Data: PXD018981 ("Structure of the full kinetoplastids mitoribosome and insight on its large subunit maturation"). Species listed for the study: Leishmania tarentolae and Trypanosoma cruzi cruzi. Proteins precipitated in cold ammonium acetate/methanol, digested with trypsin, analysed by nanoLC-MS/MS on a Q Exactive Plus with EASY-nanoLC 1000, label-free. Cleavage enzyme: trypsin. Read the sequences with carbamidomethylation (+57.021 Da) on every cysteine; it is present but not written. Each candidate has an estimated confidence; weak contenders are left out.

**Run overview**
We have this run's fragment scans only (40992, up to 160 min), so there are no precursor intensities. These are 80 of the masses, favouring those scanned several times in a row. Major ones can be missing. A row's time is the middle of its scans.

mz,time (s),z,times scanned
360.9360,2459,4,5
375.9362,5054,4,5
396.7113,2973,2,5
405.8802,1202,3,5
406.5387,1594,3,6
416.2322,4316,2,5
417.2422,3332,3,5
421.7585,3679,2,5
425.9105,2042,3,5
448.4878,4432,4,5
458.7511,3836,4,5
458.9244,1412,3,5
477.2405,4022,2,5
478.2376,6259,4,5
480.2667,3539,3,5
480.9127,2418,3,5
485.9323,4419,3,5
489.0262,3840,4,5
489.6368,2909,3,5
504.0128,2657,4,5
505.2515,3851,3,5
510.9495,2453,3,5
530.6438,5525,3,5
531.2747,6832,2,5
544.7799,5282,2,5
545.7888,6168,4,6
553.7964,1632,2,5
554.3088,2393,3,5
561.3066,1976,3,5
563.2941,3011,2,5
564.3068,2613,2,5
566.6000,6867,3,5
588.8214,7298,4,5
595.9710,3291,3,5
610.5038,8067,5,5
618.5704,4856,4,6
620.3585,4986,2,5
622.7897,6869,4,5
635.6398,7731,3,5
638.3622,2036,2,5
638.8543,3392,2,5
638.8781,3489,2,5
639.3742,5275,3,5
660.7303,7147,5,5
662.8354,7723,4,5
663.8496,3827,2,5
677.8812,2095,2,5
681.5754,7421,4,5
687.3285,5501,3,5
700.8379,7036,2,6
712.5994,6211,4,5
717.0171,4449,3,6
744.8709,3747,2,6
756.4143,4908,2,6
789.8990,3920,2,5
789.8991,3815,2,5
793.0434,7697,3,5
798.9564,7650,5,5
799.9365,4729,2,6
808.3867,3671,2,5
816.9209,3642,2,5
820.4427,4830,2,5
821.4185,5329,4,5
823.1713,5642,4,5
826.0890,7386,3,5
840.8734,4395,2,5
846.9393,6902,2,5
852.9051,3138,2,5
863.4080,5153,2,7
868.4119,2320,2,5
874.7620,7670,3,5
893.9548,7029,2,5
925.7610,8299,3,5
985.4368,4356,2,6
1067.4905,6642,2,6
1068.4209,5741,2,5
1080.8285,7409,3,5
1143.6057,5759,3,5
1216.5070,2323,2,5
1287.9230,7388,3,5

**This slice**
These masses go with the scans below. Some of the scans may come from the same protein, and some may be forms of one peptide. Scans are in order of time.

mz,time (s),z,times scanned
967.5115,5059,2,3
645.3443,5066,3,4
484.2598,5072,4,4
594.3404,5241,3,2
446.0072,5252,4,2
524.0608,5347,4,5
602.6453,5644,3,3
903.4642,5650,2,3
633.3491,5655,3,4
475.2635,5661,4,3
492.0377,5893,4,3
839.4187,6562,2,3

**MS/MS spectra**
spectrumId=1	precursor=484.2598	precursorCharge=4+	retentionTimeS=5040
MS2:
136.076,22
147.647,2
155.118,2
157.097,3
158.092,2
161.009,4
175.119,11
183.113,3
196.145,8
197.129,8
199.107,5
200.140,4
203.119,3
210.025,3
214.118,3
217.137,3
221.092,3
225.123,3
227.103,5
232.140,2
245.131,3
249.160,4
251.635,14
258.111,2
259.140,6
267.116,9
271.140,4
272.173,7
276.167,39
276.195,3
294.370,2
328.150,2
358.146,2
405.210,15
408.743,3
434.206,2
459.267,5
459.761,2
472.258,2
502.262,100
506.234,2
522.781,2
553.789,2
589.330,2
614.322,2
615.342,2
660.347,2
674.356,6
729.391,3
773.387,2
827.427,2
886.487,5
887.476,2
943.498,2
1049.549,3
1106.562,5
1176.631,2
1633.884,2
Top candidate: KKQEQMLYGVNIPETR (0.99)
Source protein: Uncharacterized protein (LtaPh_2005600, A0A640KEI6)
Ion assignments: 175.12 = y1 +R, 276.17 = y2 +T, 405.21 = y3 +E, 502.26 = y4 +P, 251.64 = y4++, 615.34 = y5 +I, 729.39 = y6 +N, 773.39 = b6, 886.49 = b7 +L, 1049.55 = b8 +Y, 1106.56 = b9 +G, 553.79 = b9++, 660.35 = b11++ +VN, 158.09 = y1-NH3, 259.14 = y2-NH3, 157.10 = int(GV), 199.11 = int(PE-CO), 214.12 = int(VN), 217.14 = int(ML-CO), 221.09 = int(YG), 227.10 = int(PE), 245.13 = int(ML), 258.11 = int(QE), 271.14 = int(GVN), 328.15 = int(PET), 434.21 = int(YGVN), 136.08 = Imm-Y

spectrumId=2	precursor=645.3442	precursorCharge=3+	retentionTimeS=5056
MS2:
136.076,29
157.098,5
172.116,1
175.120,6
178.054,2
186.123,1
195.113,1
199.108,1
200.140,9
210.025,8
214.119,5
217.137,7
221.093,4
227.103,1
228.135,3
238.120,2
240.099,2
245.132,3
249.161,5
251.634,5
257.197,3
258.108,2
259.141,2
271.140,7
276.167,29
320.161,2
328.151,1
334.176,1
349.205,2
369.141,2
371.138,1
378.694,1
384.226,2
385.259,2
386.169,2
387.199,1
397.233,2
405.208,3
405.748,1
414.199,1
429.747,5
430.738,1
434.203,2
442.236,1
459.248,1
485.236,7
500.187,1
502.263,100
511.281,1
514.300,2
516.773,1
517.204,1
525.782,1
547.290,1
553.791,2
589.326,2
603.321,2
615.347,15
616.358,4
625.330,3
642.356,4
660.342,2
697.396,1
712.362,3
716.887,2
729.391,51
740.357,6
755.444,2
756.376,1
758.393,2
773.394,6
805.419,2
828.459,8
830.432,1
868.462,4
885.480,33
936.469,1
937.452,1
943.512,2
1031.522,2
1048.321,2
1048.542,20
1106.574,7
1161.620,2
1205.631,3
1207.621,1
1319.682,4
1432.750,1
Same neutral mass as scan 1, at another charge and at about the same time. Shared peaks include scan 1's b11++, y1, y2, y3, y4, y4++, y5 and y6.
Top candidate: KKQEQMLYGVNIPETR (0.99)
Source protein: Uncharacterized protein (LtaPh_2005600, A0A640KEI6)
Ion assignments: 175.12 = y1 +R, 276.17 = y2 +T, 405.21 = y3 +E, 502.26 = y4 +P, 251.63 = y4++, 615.35 = y5 +I, 729.39 = y6 +N, 828.46 = y7 +V, 885.48 = y8 +G, 1048.54 = y9 +Y, 1161.62 = y10 +L, 257.20 = b2 +KK, 385.26 = b3 +Q, 514.30 = b4 +E, 642.36 = b5 +Q, 773.39 = b6 +M, 387.20 = b6++, 1106.57 = b9 +LYG, 553.79 = b9++, 1205.63 = b10 +V, 603.32 = b10++, 1319.68 = b11 +N, 660.34 = b11++, 1432.75 = b12 +I, 716.89 = b12++, 259.14 = y2-NH3, 485.24 = y4-NH3, 712.36 = y6-NH3, 625.33 = b5-NH3, 756.38 = b6-NH3, 378.69 = b6-NH3++, 868.46 = b7-H2O, 1031.52 = b8-H2O, 157.10 = int(GV), 186.12 = int(VN-CO), 199.11 = int(PE-CO), 200.14 = int(NI-CO), 214.12 = int(VN), 217.14 = int(ML-CO), 221.09 = int(YG), 227.10 = int(PE), 228.14 = int(NI), 240.10 = int(QE-H2O), 245.13 = int(ML), 258.11 = int(QE), 271.14 = int(GVN), 320.16 = int(YGV), 328.15 = int(PET), 334.18 = int(LYG), 384.23 = int(GVNI), 386.17 = int(QEQ), 434.20 = int(YGVN), 136.08 = Imm-Y

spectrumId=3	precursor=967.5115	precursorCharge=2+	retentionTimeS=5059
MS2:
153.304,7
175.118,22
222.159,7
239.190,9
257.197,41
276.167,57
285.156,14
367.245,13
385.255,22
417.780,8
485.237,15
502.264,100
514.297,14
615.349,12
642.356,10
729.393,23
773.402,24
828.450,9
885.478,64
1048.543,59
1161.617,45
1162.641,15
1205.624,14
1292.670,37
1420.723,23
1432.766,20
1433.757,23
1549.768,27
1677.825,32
The same neutral mass as scan 1, at another charge and at about the same time. Recurring here: that scan's b6, y1, y2, y4, y5 and y6.
Top candidate: KKQEQMLYGVNIPETR (0.99)
Source protein: Uncharacterized protein (LtaPh_2005600, A0A640KEI6)
Ion assignments: 175.12 = y1 +R, 276.17 = y2 +T, 502.26 = y4 +PE, 615.35 = y5 +I, 729.39 = y6 +N, 828.45 = y7 +V, 885.48 = y8 +G, 1048.54 = y9 +Y, 1161.62 = y10 +L, 1292.67 = y11 +M, 1420.72 = y12 +Q, 1549.77 = y13 +E, 1677.83 = y14 +Q, 257.20 = b2 +KK, 385.26 = b3 +Q, 514.30 = b4 +E, 642.36 = b5 +Q, 773.40 = b6 +M, 1205.62 = b10, 1432.77 = b12 +NI, 485.24 = y4-NH3, 239.19 = b2-H2O, 367.25 = b3-H2O, 1433.76 = b12 M+1

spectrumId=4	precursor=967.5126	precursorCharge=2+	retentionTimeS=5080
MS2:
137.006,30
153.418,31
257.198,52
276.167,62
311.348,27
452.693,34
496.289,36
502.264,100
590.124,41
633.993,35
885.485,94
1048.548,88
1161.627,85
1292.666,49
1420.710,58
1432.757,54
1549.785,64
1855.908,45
Same neutral mass as scan 2, in a different charge state and at about the same time. Recurring here: scan 2's b2, b12, y2, y4, y8, y9 and y10.
Top candidate: KKQEQMLYGVNIPETR (0.99)
Source protein: Uncharacterized protein (LtaPh_2005600, A0A640KEI6)
Ion assignments: 276.17 = y2 +TR, 502.26 = y4 +PE, 885.49 = y8, 1048.55 = y9 +Y, 1161.63 = y10 +L, 1292.67 = y11 +M, 1420.71 = y12 +Q, 1549.79 = y13 +E, 257.20 = b2 +KK, 1432.76 = b12, 496.29 = b4-H2O

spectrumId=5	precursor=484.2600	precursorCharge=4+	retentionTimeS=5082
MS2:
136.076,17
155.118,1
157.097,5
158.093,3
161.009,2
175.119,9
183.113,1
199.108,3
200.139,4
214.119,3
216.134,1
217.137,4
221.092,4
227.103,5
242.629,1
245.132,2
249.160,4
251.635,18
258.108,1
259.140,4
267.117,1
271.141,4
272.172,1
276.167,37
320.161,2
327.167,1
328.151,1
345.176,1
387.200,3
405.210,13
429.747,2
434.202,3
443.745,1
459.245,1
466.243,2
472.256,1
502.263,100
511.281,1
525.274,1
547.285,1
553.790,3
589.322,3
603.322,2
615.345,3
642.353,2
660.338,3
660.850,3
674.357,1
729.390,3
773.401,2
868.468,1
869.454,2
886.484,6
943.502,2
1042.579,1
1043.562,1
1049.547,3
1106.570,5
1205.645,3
The same neutral mass as scan 2, at another charge and at about the same time. Recurring here: scan 2's b11++, y1, y2, y3, y4, y4++, y5 and y6.
Top candidate: KKQEQMLYGVNIPETR (0.99)
Source protein: Uncharacterized protein (LtaPh_2005600, A0A640KEI6)
Ion assignments: 175.12 = y1 +R, 276.17 = y2 +T, 405.21 = y3 +E, 502.26 = y4 +P, 251.64 = y4++, 615.35 = y5 +I, 729.39 = y6 +N, 642.35 = b5, 773.40 = b6 +M, 387.20 = b6++, 886.48 = b7 +L, 443.75 = b7++, 1049.55 = b8 +Y, 525.27 = b8++, 1106.57 = b9 +G, 553.79 = b9++, 1205.65 = b10 +V, 603.32 = b10++, 660.34 = b11++ +N, 158.09 = y1-NH3, 259.14 = y2-NH3, 242.63 = y4-H2O++, 868.47 = b7-H2O, 869.45 = b7-NH3, 157.10 = int(GV), 199.11 = int(PE-CO), 214.12 = int(VN), 217.14 = int(ML-CO), 221.09 = int(YG), 227.10 = int(PE), 245.13 = int(ML), 258.11 = int(QE), 271.14 = int(GVN), 320.16 = int(YGV), 328.15 = int(PET), 434.20 = int(YGVN), 136.08 = Imm-Y

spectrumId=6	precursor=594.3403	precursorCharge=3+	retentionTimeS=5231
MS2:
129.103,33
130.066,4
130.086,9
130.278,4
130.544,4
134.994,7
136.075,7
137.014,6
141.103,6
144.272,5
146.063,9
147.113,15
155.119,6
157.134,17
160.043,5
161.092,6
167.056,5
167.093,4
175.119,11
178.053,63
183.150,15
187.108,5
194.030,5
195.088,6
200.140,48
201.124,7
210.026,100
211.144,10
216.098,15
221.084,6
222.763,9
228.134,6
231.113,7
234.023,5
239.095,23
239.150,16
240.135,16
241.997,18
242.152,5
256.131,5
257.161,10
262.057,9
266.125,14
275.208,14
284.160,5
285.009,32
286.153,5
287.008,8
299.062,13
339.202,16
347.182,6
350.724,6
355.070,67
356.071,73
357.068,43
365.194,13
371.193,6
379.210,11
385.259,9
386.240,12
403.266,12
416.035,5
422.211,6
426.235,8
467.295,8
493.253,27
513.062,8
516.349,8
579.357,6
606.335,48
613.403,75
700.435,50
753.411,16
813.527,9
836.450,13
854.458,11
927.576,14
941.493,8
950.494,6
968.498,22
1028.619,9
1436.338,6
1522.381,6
Top candidate: NIHGAIFTNLSPIQKK (0.99)
Source protein: Uncharacterized protein (LtaPh_2005600, A0A640KEI6)
Ion assignments: 147.11 = y1 +K, 275.21 = y2 +K, 403.27 = y3 +Q, 516.35 = y4 +I, 613.40 = y5 +P, 700.44 = y6 +S, 350.72 = y6++, 813.53 = y7 +L, 927.58 = y8 +N, 1028.62 = y9 +T, 228.13 = b2 +NI, 365.19 = b3 +H, 422.21 = b4 +G, 493.25 = b5 +A, 606.34 = b6 +I, 753.41 = b7 +F, 854.46 = b8 +T, 968.50 = b9 +N, 129.10 = y1-H2O, 130.09 = y1-NH3, 385.26 = y3-H2O, 386.24 = y3-NH3, 347.18 = b3-H2O, 836.45 = b8-H2O, 950.49 = b9-H2O, 200.14 = a2, 242.15 = int(GAI), 266.13 = int(HGA), 339.20 = int(PIQ), 379.21 = int(IHGA), 426.24 = int(SPIQ), 467.30 = int(PIQK)

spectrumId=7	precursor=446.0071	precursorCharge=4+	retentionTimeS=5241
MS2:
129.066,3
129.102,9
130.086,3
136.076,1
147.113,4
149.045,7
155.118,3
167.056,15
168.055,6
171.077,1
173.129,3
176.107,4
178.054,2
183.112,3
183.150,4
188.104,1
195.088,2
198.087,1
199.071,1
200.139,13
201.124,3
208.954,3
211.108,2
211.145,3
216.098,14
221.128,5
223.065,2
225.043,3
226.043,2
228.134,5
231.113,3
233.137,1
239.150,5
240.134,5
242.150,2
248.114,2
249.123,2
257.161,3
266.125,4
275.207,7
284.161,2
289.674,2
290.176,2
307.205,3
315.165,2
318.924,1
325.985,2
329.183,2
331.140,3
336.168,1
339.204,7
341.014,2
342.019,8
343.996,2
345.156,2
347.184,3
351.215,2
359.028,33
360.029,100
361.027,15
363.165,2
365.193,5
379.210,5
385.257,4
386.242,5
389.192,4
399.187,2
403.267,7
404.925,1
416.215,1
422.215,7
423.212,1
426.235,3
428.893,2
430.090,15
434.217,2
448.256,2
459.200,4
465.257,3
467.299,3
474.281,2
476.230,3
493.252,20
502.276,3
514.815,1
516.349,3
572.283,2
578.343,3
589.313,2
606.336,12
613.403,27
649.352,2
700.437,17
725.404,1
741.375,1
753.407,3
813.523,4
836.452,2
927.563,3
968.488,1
Same neutral mass as scan 6, in a different charge state and at about the same time. Recurring here: scan 6's y1, y2, y3, y4, y5, y6, y7 and y8.
Top candidate: NIHGAIFTNLSPIQKK (0.99)
Source protein: Uncharacterized protein (LtaPh_2005600, A0A640KEI6)
Ion assignments: 147.11 = y1 +K, 275.21 = y2 +K, 403.27 = y3 +Q, 516.35 = y4 +I, 613.40 = y5 +P, 307.21 = y5++, 700.44 = y6 +S, 813.52 = y7 +L, 927.56 = y8 +N, 228.13 = b2 +NI, 365.19 = b3 +H, 422.22 = b4 +G, 493.25 = b5 +A, 606.34 = b6 +I, 753.41 = b7 +F, 968.49 = b9 +TN, 129.10 = y1-H2O, 130.09 = y1-NH3, 385.26 = y3-H2O, 386.24 = y3-NH3, 211.11 = b2-NH3, 347.18 = b3-H2O, 476.23 = b5-NH3, 589.31 = b6-NH3, 200.14 = a2, 465.26 = a5, 578.34 = a6, 242.15 = int(GAI), 266.13 = int(HGA), 315.17 = int(NLS), 329.18 = int(TNL), 339.20 = int(PIQ), 345.16 = int(FTN-H2O), 363.17 = int(FTN), 379.21 = int(IHGA), 416.22 = int(TNLS), 426.24 = int(SPIQ), 467.30 = int(PIQK)

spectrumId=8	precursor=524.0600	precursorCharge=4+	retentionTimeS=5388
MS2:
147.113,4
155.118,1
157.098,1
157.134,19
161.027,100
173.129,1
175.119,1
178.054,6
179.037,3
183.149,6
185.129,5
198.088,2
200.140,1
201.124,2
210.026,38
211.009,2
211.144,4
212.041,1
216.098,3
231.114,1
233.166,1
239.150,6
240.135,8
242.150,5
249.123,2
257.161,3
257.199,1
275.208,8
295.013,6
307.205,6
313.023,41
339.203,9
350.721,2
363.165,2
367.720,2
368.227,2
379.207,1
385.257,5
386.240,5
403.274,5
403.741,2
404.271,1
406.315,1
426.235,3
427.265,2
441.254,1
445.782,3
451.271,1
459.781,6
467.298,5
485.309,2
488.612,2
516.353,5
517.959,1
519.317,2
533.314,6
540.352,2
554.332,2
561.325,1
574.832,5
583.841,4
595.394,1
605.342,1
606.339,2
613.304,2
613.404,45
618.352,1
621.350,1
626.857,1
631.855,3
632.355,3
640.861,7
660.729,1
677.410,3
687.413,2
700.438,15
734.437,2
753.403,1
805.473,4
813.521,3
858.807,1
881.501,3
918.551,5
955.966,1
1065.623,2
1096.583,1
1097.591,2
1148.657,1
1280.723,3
Relative to scan 7, this peptide measures about 312.21 Da heavier. The peaks in common include that scan's y1, y2, y4, y5, y5++, y6 and y7. Moved by the same mass: scan 7's b2 to 540.35 (b5 here), b3 to 677.41 (b6 here), b4 to 734.44 (b7 here), b5 to 805.47 (b8 here), b6 to 918.55 (b9 here).
Top candidate: ALKNIHGAIFTNLSPIQKK (0.99)
Source protein: Uncharacterized protein (LtaPh_2005600, A0A640KEI6)
Ion assignments: 147.11 = y1 +K, 275.21 = y2 +K, 516.35 = y4 +IQ, 613.40 = y5 +P, 307.21 = y5++, 700.44 = y6 +S, 350.72 = y6++, 813.52 = y7 +L, 185.13 = b2 +AL, 427.27 = b4 +KN, 540.35 = b5 +I, 677.41 = b6 +H, 734.44 = b7 +G, 367.72 = b7++, 805.47 = b8 +A, 918.55 = b9 +I, 459.78 = b9++, 1065.62 = b10 +F, 533.31 = b10++, 583.84 = b11++ +T, 1280.72 = b12 +N, 640.86 = b12++, 257.20 = y2-H2O, 385.26 = y3-H2O, 386.24 = y3-NH3, 451.27 = b9-NH3++, 1148.66 = b11-H2O, 574.83 = b11-H2O++, 631.86 = b12-H2O++, 632.36 = b12-NH3++, 157.13 = a2, 242.15 = int(GAI), 339.20 = int(PIQ), 363.17 = int(FTN), 379.21 = int(IHGA), 426.24 = int(SPIQ), 467.30 = int(PIQK)

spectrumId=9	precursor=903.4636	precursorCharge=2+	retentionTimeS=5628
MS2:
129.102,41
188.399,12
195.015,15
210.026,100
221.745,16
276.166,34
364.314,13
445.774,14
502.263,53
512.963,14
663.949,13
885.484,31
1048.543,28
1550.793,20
Compared with scan 3, the neutral mass is about 128.10 Da lighter. Recurring here: scan 3's y2, y4, y8 and y9.
Top candidate: KQEQMLYGVNIPETR (0.90)
Source protein: Uncharacterized protein (LtaPh_2005600, A0A640KEI6)
Ion assignments: 276.17 = y2 +TR, 502.26 = y4 +PE, 885.48 = y8, 1048.54 = y9 +Y

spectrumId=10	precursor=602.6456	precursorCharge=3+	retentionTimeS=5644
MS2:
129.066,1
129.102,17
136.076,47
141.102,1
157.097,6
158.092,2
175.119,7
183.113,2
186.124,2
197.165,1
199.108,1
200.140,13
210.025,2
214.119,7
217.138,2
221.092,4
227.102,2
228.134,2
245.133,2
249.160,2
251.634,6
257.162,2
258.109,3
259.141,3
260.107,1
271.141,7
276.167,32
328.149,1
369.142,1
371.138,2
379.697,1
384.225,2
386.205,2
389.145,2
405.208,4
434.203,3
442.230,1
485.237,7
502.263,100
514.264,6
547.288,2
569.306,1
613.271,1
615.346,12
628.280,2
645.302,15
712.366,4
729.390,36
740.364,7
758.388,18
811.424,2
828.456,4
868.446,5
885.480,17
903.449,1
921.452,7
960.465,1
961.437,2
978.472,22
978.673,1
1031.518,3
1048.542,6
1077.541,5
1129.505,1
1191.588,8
Same neutral mass as scan 9, in a different charge state and at about the same time. The peaks in common include scan 9's y2, y4, y8 and y9.
Top candidate: KQEQMLYGVNIPETR (0.99)
Source protein: Uncharacterized protein (LtaPh_2005600, A0A640KEI6)
Ion assignments: 175.12 = y1 +R, 276.17 = y2 +T, 405.21 = y3 +E, 502.26 = y4 +P, 251.63 = y4++, 615.35 = y5 +I, 729.39 = y6 +N, 828.46 = y7 +V, 885.48 = y8 +G, 1048.54 = y9 +Y, 257.16 = b2 +KQ, 386.21 = b3 +E, 514.26 = b4 +Q, 645.30 = b5 +M, 758.39 = b6 +L, 379.70 = b6++, 921.45 = b7 +Y, 978.47 = b8 +G, 1077.54 = b9 +V, 1191.59 = b10 +N, 158.09 = y1-NH3, 259.14 = y2-NH3, 485.24 = y4-NH3, 712.37 = y6-NH3, 811.42 = y7-NH3, 868.45 = y8-NH3, 1031.52 = y9-NH3, 628.28 = b5-NH3, 960.47 = b8-H2O, 961.44 = b8-NH3, 129.10 = int(GV-CO), 157.10 = int(GV), 186.12 = int(VN-CO), 199.11 = int(PE-CO), 200.14 = int(NI-CO), 214.12 = int(VN), 217.14 = int(ML-CO), 221.09 = int(YG), 227.10 = int(PE), 228.13 = int(NI), 245.13 = int(ML), 258.11 = int(QE), 260.11 = int(QM), 271.14 = int(GVN), 328.15 = int(PET), 384.23 = int(GVNI), 434.20 = int(YGVN), 136.08 = Imm-Y

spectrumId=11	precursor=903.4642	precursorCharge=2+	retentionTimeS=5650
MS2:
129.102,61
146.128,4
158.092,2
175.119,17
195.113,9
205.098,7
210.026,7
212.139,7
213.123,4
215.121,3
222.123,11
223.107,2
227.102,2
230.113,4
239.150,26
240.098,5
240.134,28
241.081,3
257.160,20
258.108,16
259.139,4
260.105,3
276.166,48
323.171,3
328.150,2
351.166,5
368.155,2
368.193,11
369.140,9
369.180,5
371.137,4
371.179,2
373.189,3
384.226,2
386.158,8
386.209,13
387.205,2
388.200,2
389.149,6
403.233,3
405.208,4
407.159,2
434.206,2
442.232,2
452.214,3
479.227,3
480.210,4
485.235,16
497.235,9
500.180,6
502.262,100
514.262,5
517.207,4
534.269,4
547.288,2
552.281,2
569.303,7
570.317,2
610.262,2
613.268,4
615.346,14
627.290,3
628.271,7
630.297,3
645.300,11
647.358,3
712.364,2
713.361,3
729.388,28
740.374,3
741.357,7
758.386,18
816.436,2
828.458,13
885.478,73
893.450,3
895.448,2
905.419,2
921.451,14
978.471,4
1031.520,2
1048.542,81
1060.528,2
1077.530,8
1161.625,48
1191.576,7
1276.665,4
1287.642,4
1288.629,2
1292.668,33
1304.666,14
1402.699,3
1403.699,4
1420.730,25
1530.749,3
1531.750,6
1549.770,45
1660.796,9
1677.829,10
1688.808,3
The same neutral mass as scan 10, in a different charge state and at about the same time. Shared peaks include scan 10's y2, y3, y4, y5, y6, y7, y8 and y9.
Top candidate: KQEQMLYGVNIPETR (0.99)
Source protein: Uncharacterized protein (LtaPh_2005600, A0A640KEI6)
Ion assignments: 175.12 = y1 +R, 276.17 = y2 +T, 405.21 = y3 +E, 502.26 = y4 +P, 615.35 = y5 +I, 729.39 = y6 +N, 828.46 = y7 +V, 885.48 = y8 +G, 1048.54 = y9 +Y, 1161.63 = y10 +L, 1292.67 = y11 +M, 1420.73 = y12 +Q, 1549.77 = y13 +E, 1677.83 = y14 +Q, 257.16 = b2 +KQ, 514.26 = b4 +EQ, 645.30 = b5 +M, 758.39 = b6 +L, 921.45 = b7 +Y, 978.47 = b8 +G, 1077.53 = b9 +V, 1191.58 = b10 +N, 1304.67 = b11 +I, 1530.75 = b13 +PE, 158.09 = y1-NH3, 259.14 = y2-NH3, 485.24 = y4-NH3, 712.36 = y6-NH3, 1031.52 = y9-NH3, 1403.70 = y12-NH3, 1531.75 = y13-H2O, 1660.80 = y14-NH3, 239.15 = b2-H2O, 240.13 = b2-NH3, 368.19 = b3-H2O, 369.18 = b3-NH3, 497.24 = b4-NH3, 627.29 = b5-H2O, 628.27 = b5-NH3, 740.37 = b6-H2O, 741.36 = b6-NH3, 1287.64 = b11-NH3, 893.45 = a7, 1276.67 = a11, 227.10 = int(PE), 230.11 = int(QE-CO), 240.10 = int(QE-H2O), 258.11 = int(QE), 260.11 = int(QM), 328.15 = int(PET), 371.14 = int(EQM-H2O), 373.19 = int(QML), 384.23 = int(GVNI), 389.15 = int(EQM), 434.21 = int(YGVN), 517.21 = int(QEQM)

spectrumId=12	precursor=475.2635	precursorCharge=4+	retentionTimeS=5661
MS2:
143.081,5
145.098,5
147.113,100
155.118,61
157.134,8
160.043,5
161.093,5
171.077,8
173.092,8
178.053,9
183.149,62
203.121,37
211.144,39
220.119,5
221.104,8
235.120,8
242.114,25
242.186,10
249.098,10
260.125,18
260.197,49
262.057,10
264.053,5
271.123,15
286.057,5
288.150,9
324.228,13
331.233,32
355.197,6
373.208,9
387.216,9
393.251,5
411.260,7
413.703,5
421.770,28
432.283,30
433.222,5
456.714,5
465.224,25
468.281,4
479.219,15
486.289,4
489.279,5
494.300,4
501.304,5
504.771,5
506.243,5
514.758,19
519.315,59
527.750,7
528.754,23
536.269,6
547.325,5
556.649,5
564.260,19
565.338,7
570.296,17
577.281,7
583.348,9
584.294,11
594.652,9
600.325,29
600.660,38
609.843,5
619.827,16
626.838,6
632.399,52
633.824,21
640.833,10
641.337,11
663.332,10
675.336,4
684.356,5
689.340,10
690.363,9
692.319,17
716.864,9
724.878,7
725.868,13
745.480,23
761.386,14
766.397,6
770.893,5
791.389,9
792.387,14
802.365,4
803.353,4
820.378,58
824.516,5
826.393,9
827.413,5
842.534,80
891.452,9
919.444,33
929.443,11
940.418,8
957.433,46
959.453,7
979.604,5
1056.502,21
Top candidate: VMRFEQQHPLLSTALK (0.99)
Source protein: Uncharacterized protein (LtaPh_2005600, A0A640KEI6)
Ion assignments: 147.11 = y1 +K, 260.20 = y2 +L, 331.23 = y3 +A, 432.28 = y4 +T, 519.32 = y5 +S, 632.40 = y6 +L, 745.48 = y7 +L, 842.53 = y8 +P, 421.77 = y8++, 979.60 = y9 +H, 556.65 = y14+++, 600.33 = y15+++ +M, 387.22 = b3 +VMR, 663.33 = b5 +FE, 791.39 = b6 +Q, 919.44 = b7 +Q, 1056.50 = b8 +H, 528.75 = b8++, 577.28 = b9++ +P, 633.82 = b10++ +L, 690.36 = b11++ +L, 242.19 = y2-H2O, 501.30 = y5-H2O, 824.52 = y8-H2O, 609.84 = y11-NH3++, 724.88 = b12-H2O++, 203.12 = a2, 891.45 = a7, 145.10 = int(TA-CO), 173.09 = int(TA), 183.15 = int(PL-CO), 211.14 = int(PL), 235.12 = int(HP), 242.11 = int(STA-H2O), 260.13 = int(STA), 288.15 = int(MR), 324.23 = int(PLL), 373.21 = int(LSTA), 411.26 = int(PLLS), 433.22 = int(RFE), 564.26 = int(MRFE), 583.35 = int(PLLSTA), 600.66 = y15+++ M+1

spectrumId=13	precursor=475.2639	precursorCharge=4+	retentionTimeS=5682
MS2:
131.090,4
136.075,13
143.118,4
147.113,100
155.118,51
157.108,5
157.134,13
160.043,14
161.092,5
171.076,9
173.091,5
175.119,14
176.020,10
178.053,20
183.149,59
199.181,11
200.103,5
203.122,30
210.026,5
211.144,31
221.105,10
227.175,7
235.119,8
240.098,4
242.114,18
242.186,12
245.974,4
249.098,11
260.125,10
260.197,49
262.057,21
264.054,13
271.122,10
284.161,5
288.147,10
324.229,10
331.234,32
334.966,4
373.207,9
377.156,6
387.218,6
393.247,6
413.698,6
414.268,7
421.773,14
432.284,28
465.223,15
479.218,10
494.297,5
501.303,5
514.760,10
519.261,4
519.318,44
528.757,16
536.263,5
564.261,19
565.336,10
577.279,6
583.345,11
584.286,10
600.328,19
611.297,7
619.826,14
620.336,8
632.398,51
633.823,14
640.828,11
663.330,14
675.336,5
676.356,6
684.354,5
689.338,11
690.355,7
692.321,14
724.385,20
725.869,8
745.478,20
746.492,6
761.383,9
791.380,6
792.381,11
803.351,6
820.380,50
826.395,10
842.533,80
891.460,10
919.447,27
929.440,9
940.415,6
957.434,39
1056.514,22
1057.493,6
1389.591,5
Same precursor as scan 12 and at about the same time. The peaks in common include scan 12's y3, y4, y5, y6, y7, y8, y8++ and y15+++.
Top candidate: VMRFEQQHPLLSTALK (0.99)
Source protein: Uncharacterized protein (LtaPh_2005600, A0A640KEI6)
Ion assignments: 147.11 = y1 +K, 260.20 = y2 +L, 331.23 = y3 +A, 432.28 = y4 +T, 519.32 = y5 +S, 632.40 = y6 +L, 745.48 = y7 +L, 842.53 = y8 +P, 421.77 = y8++, 600.33 = y15+++, 387.22 = b3 +VMR, 663.33 = b5 +FE, 791.38 = b6 +Q, 919.45 = b7 +Q, 1056.51 = b8 +H, 528.76 = b8++, 577.28 = b9++ +P, 633.82 = b10++ +L, 242.19 = y2-H2O, 414.27 = y4-H2O, 501.30 = y5-H2O, 891.46 = y15-NH3++, 203.12 = a2, 173.09 = int(TA), 183.15 = int(PL-CO), 199.18 = int(LL-CO), 211.14 = int(PL), 227.18 = int(LL), 235.12 = int(HP), 242.11 = int(STA-H2O), 260.13 = int(STA), 288.15 = int(MR), 324.23 = int(PLL), 373.21 = int(LSTA), 564.26 = int(MRFE), 583.35 = int(PLLSTA)

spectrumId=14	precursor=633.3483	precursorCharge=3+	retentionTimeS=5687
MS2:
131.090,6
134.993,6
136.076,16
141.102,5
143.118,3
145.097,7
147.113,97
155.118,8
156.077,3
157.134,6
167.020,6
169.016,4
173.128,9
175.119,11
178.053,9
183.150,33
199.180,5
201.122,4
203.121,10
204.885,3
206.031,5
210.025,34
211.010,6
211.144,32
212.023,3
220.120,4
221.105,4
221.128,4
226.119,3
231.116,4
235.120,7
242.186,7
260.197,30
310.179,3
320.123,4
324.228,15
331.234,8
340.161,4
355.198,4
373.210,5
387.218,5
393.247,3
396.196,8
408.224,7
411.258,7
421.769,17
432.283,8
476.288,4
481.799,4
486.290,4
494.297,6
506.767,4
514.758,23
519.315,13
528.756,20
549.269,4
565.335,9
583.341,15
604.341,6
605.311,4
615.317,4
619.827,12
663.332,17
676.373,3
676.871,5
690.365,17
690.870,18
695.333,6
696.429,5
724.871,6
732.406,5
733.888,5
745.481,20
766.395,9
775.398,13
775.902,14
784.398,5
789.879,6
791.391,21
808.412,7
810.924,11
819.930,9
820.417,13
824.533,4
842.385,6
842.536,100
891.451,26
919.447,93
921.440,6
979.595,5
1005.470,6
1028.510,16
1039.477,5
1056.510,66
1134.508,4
The same neutral mass as scan 12, at another charge and at about the same time. Recurring here: scan 12's y2, y3, y4, y5, y7, y8, y8++ and y9.
Top candidate: VMRFEQQHPLLSTALK (0.99)
Source protein: Uncharacterized protein (LtaPh_2005600, A0A640KEI6)
Ion assignments: 147.11 = y1 +K, 260.20 = y2 +L, 331.23 = y3 +A, 432.28 = y4 +T, 519.32 = y5 +S, 745.48 = y7 +LL, 842.54 = y8 +P, 421.77 = y8++, 979.60 = y9 +H, 231.12 = b2 +VM, 387.22 = b3 +R, 663.33 = b5 +FE, 791.39 = b6 +Q, 396.20 = b6++, 919.45 = b7 +Q, 1056.51 = b8 +H, 528.76 = b8++, 690.37 = b11++ +PLL, 733.89 = b12++ +S, 784.40 = b13++ +T, 819.93 = b14++ +A, 242.19 = y2-H2O, 824.53 = y8-H2O, 1039.48 = b8-NH3, 724.87 = b12-H2O++, 775.40 = b13-H2O++, 775.90 = b13-NH3++, 810.92 = b14-H2O++, 203.12 = a2, 891.45 = a7, 1028.51 = a8, 173.13 = int(LS-CO), 183.15 = int(PL-CO), 201.12 = int(LS), 211.14 = int(PL), 235.12 = int(HP), 324.23 = int(PLL), 373.21 = int(LSTA), 411.26 = int(PLLS), 690.87 = b11++ M+1

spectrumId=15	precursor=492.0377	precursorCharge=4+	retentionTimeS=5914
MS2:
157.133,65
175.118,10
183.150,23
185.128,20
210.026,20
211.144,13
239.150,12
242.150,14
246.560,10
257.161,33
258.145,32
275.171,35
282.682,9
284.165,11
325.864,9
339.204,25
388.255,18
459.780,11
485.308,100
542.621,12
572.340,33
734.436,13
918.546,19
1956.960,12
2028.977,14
Compared with scan 8, the neutral mass is about 128.09 Da lighter. The peaks in common include that scan's b2, b7, b9 and b9++. Moved by the same mass: scan 8's y4 to 388.26 (y3 here), y5 to 485.31 (y4 here), y6 to 572.34 (y5 here).
Top candidate: ALKNIHGAIFTNLSPIQK (0.90)
Source protein: Uncharacterized protein (LtaPh_2005600, A0A640KEI6)
Ion assignments: 275.17 = y2 +QK, 388.26 = y3 +I, 485.31 = y4 +P, 572.34 = y5 +S, 185.13 = b2 +AL, 339.20 = b6++, 734.44 = b7 +G, 918.55 = b9 +AI, 459.78 = b9++, 257.16 = y2-H2O, 258.15 = y2-NH3, 157.13 = a2, 183.15 = int(PI-CO), 211.14 = int(PI), 242.15 = int(IQ)

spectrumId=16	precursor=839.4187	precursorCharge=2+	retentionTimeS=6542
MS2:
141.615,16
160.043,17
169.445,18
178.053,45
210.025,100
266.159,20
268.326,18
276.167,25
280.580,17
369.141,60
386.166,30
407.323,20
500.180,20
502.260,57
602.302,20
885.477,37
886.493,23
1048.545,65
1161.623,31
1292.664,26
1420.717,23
Compared with scan 9, this peptide measures about 128.09 Da lighter. The peaks in common include scan 9's y2, y4, y8 and y9.
Top candidate: QEQMLYGVNIPETR (0.99)
Source protein: Uncharacterized protein (LtaPh_2005600, A0A640KEI6)
Ion assignments: 276.17 = y2 +TR, 502.26 = y4 +PE, 885.48 = y8, 1048.55 = y9 +Y, 1161.62 = y10 +L, 1292.66 = y11 +M, 1420.72 = y12 +Q, 386.17 = b3 +QEQ, 369.14 = b3-NH3, 500.18 = b4-NH3

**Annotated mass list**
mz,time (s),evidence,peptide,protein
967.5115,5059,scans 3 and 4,KKQEQMLYGVNIPETR,Uncharacterized protein (A0A640KEI6)
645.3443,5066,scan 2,KKQEQMLYGVNIPETR,Uncharacterized protein (A0A640KEI6)
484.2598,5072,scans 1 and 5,KKQEQMLYGVNIPETR,Uncharacterized protein (A0A640KEI6)
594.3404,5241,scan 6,NIHGAIFTNLSPIQKK,Uncharacterized protein (A0A640KEI6)
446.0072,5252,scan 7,NIHGAIFTNLSPIQKK,Uncharacterized protein (A0A640KEI6)
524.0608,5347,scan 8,ALKNIHGAIFTNLSPIQKK,Uncharacterized protein (A0A640KEI6)
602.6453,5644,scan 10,KQEQMLYGVNIPETR,Uncharacterized protein (A0A640KEI6)
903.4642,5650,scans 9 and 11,KQEQMLYGVNIPETR,Uncharacterized protein (A0A640KEI6)
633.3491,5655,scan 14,VMRFEQQHPLLSTALK,Uncharacterized protein (A0A640KEI6)
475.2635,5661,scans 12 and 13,VMRFEQQHPLLSTALK,Uncharacterized protein (A0A640KEI6)
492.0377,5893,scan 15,ALKNIHGAIFTNLSPIQK,Uncharacterized protein (A0A640KEI6)
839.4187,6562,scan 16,QEQMLYGVNIPETR,Uncharacterized protein (A0A640KEI6)

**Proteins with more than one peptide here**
- Scans 1, 2, 3, 4, 5, 6, 7, 8, 9, 10, 11, 12, 13, 14, 15 and 16: 7 peptides of Uncharacterized protein (LtaPh_2005600, A0A640KEI6). These scans cover residues 95-144 of its 429 residues.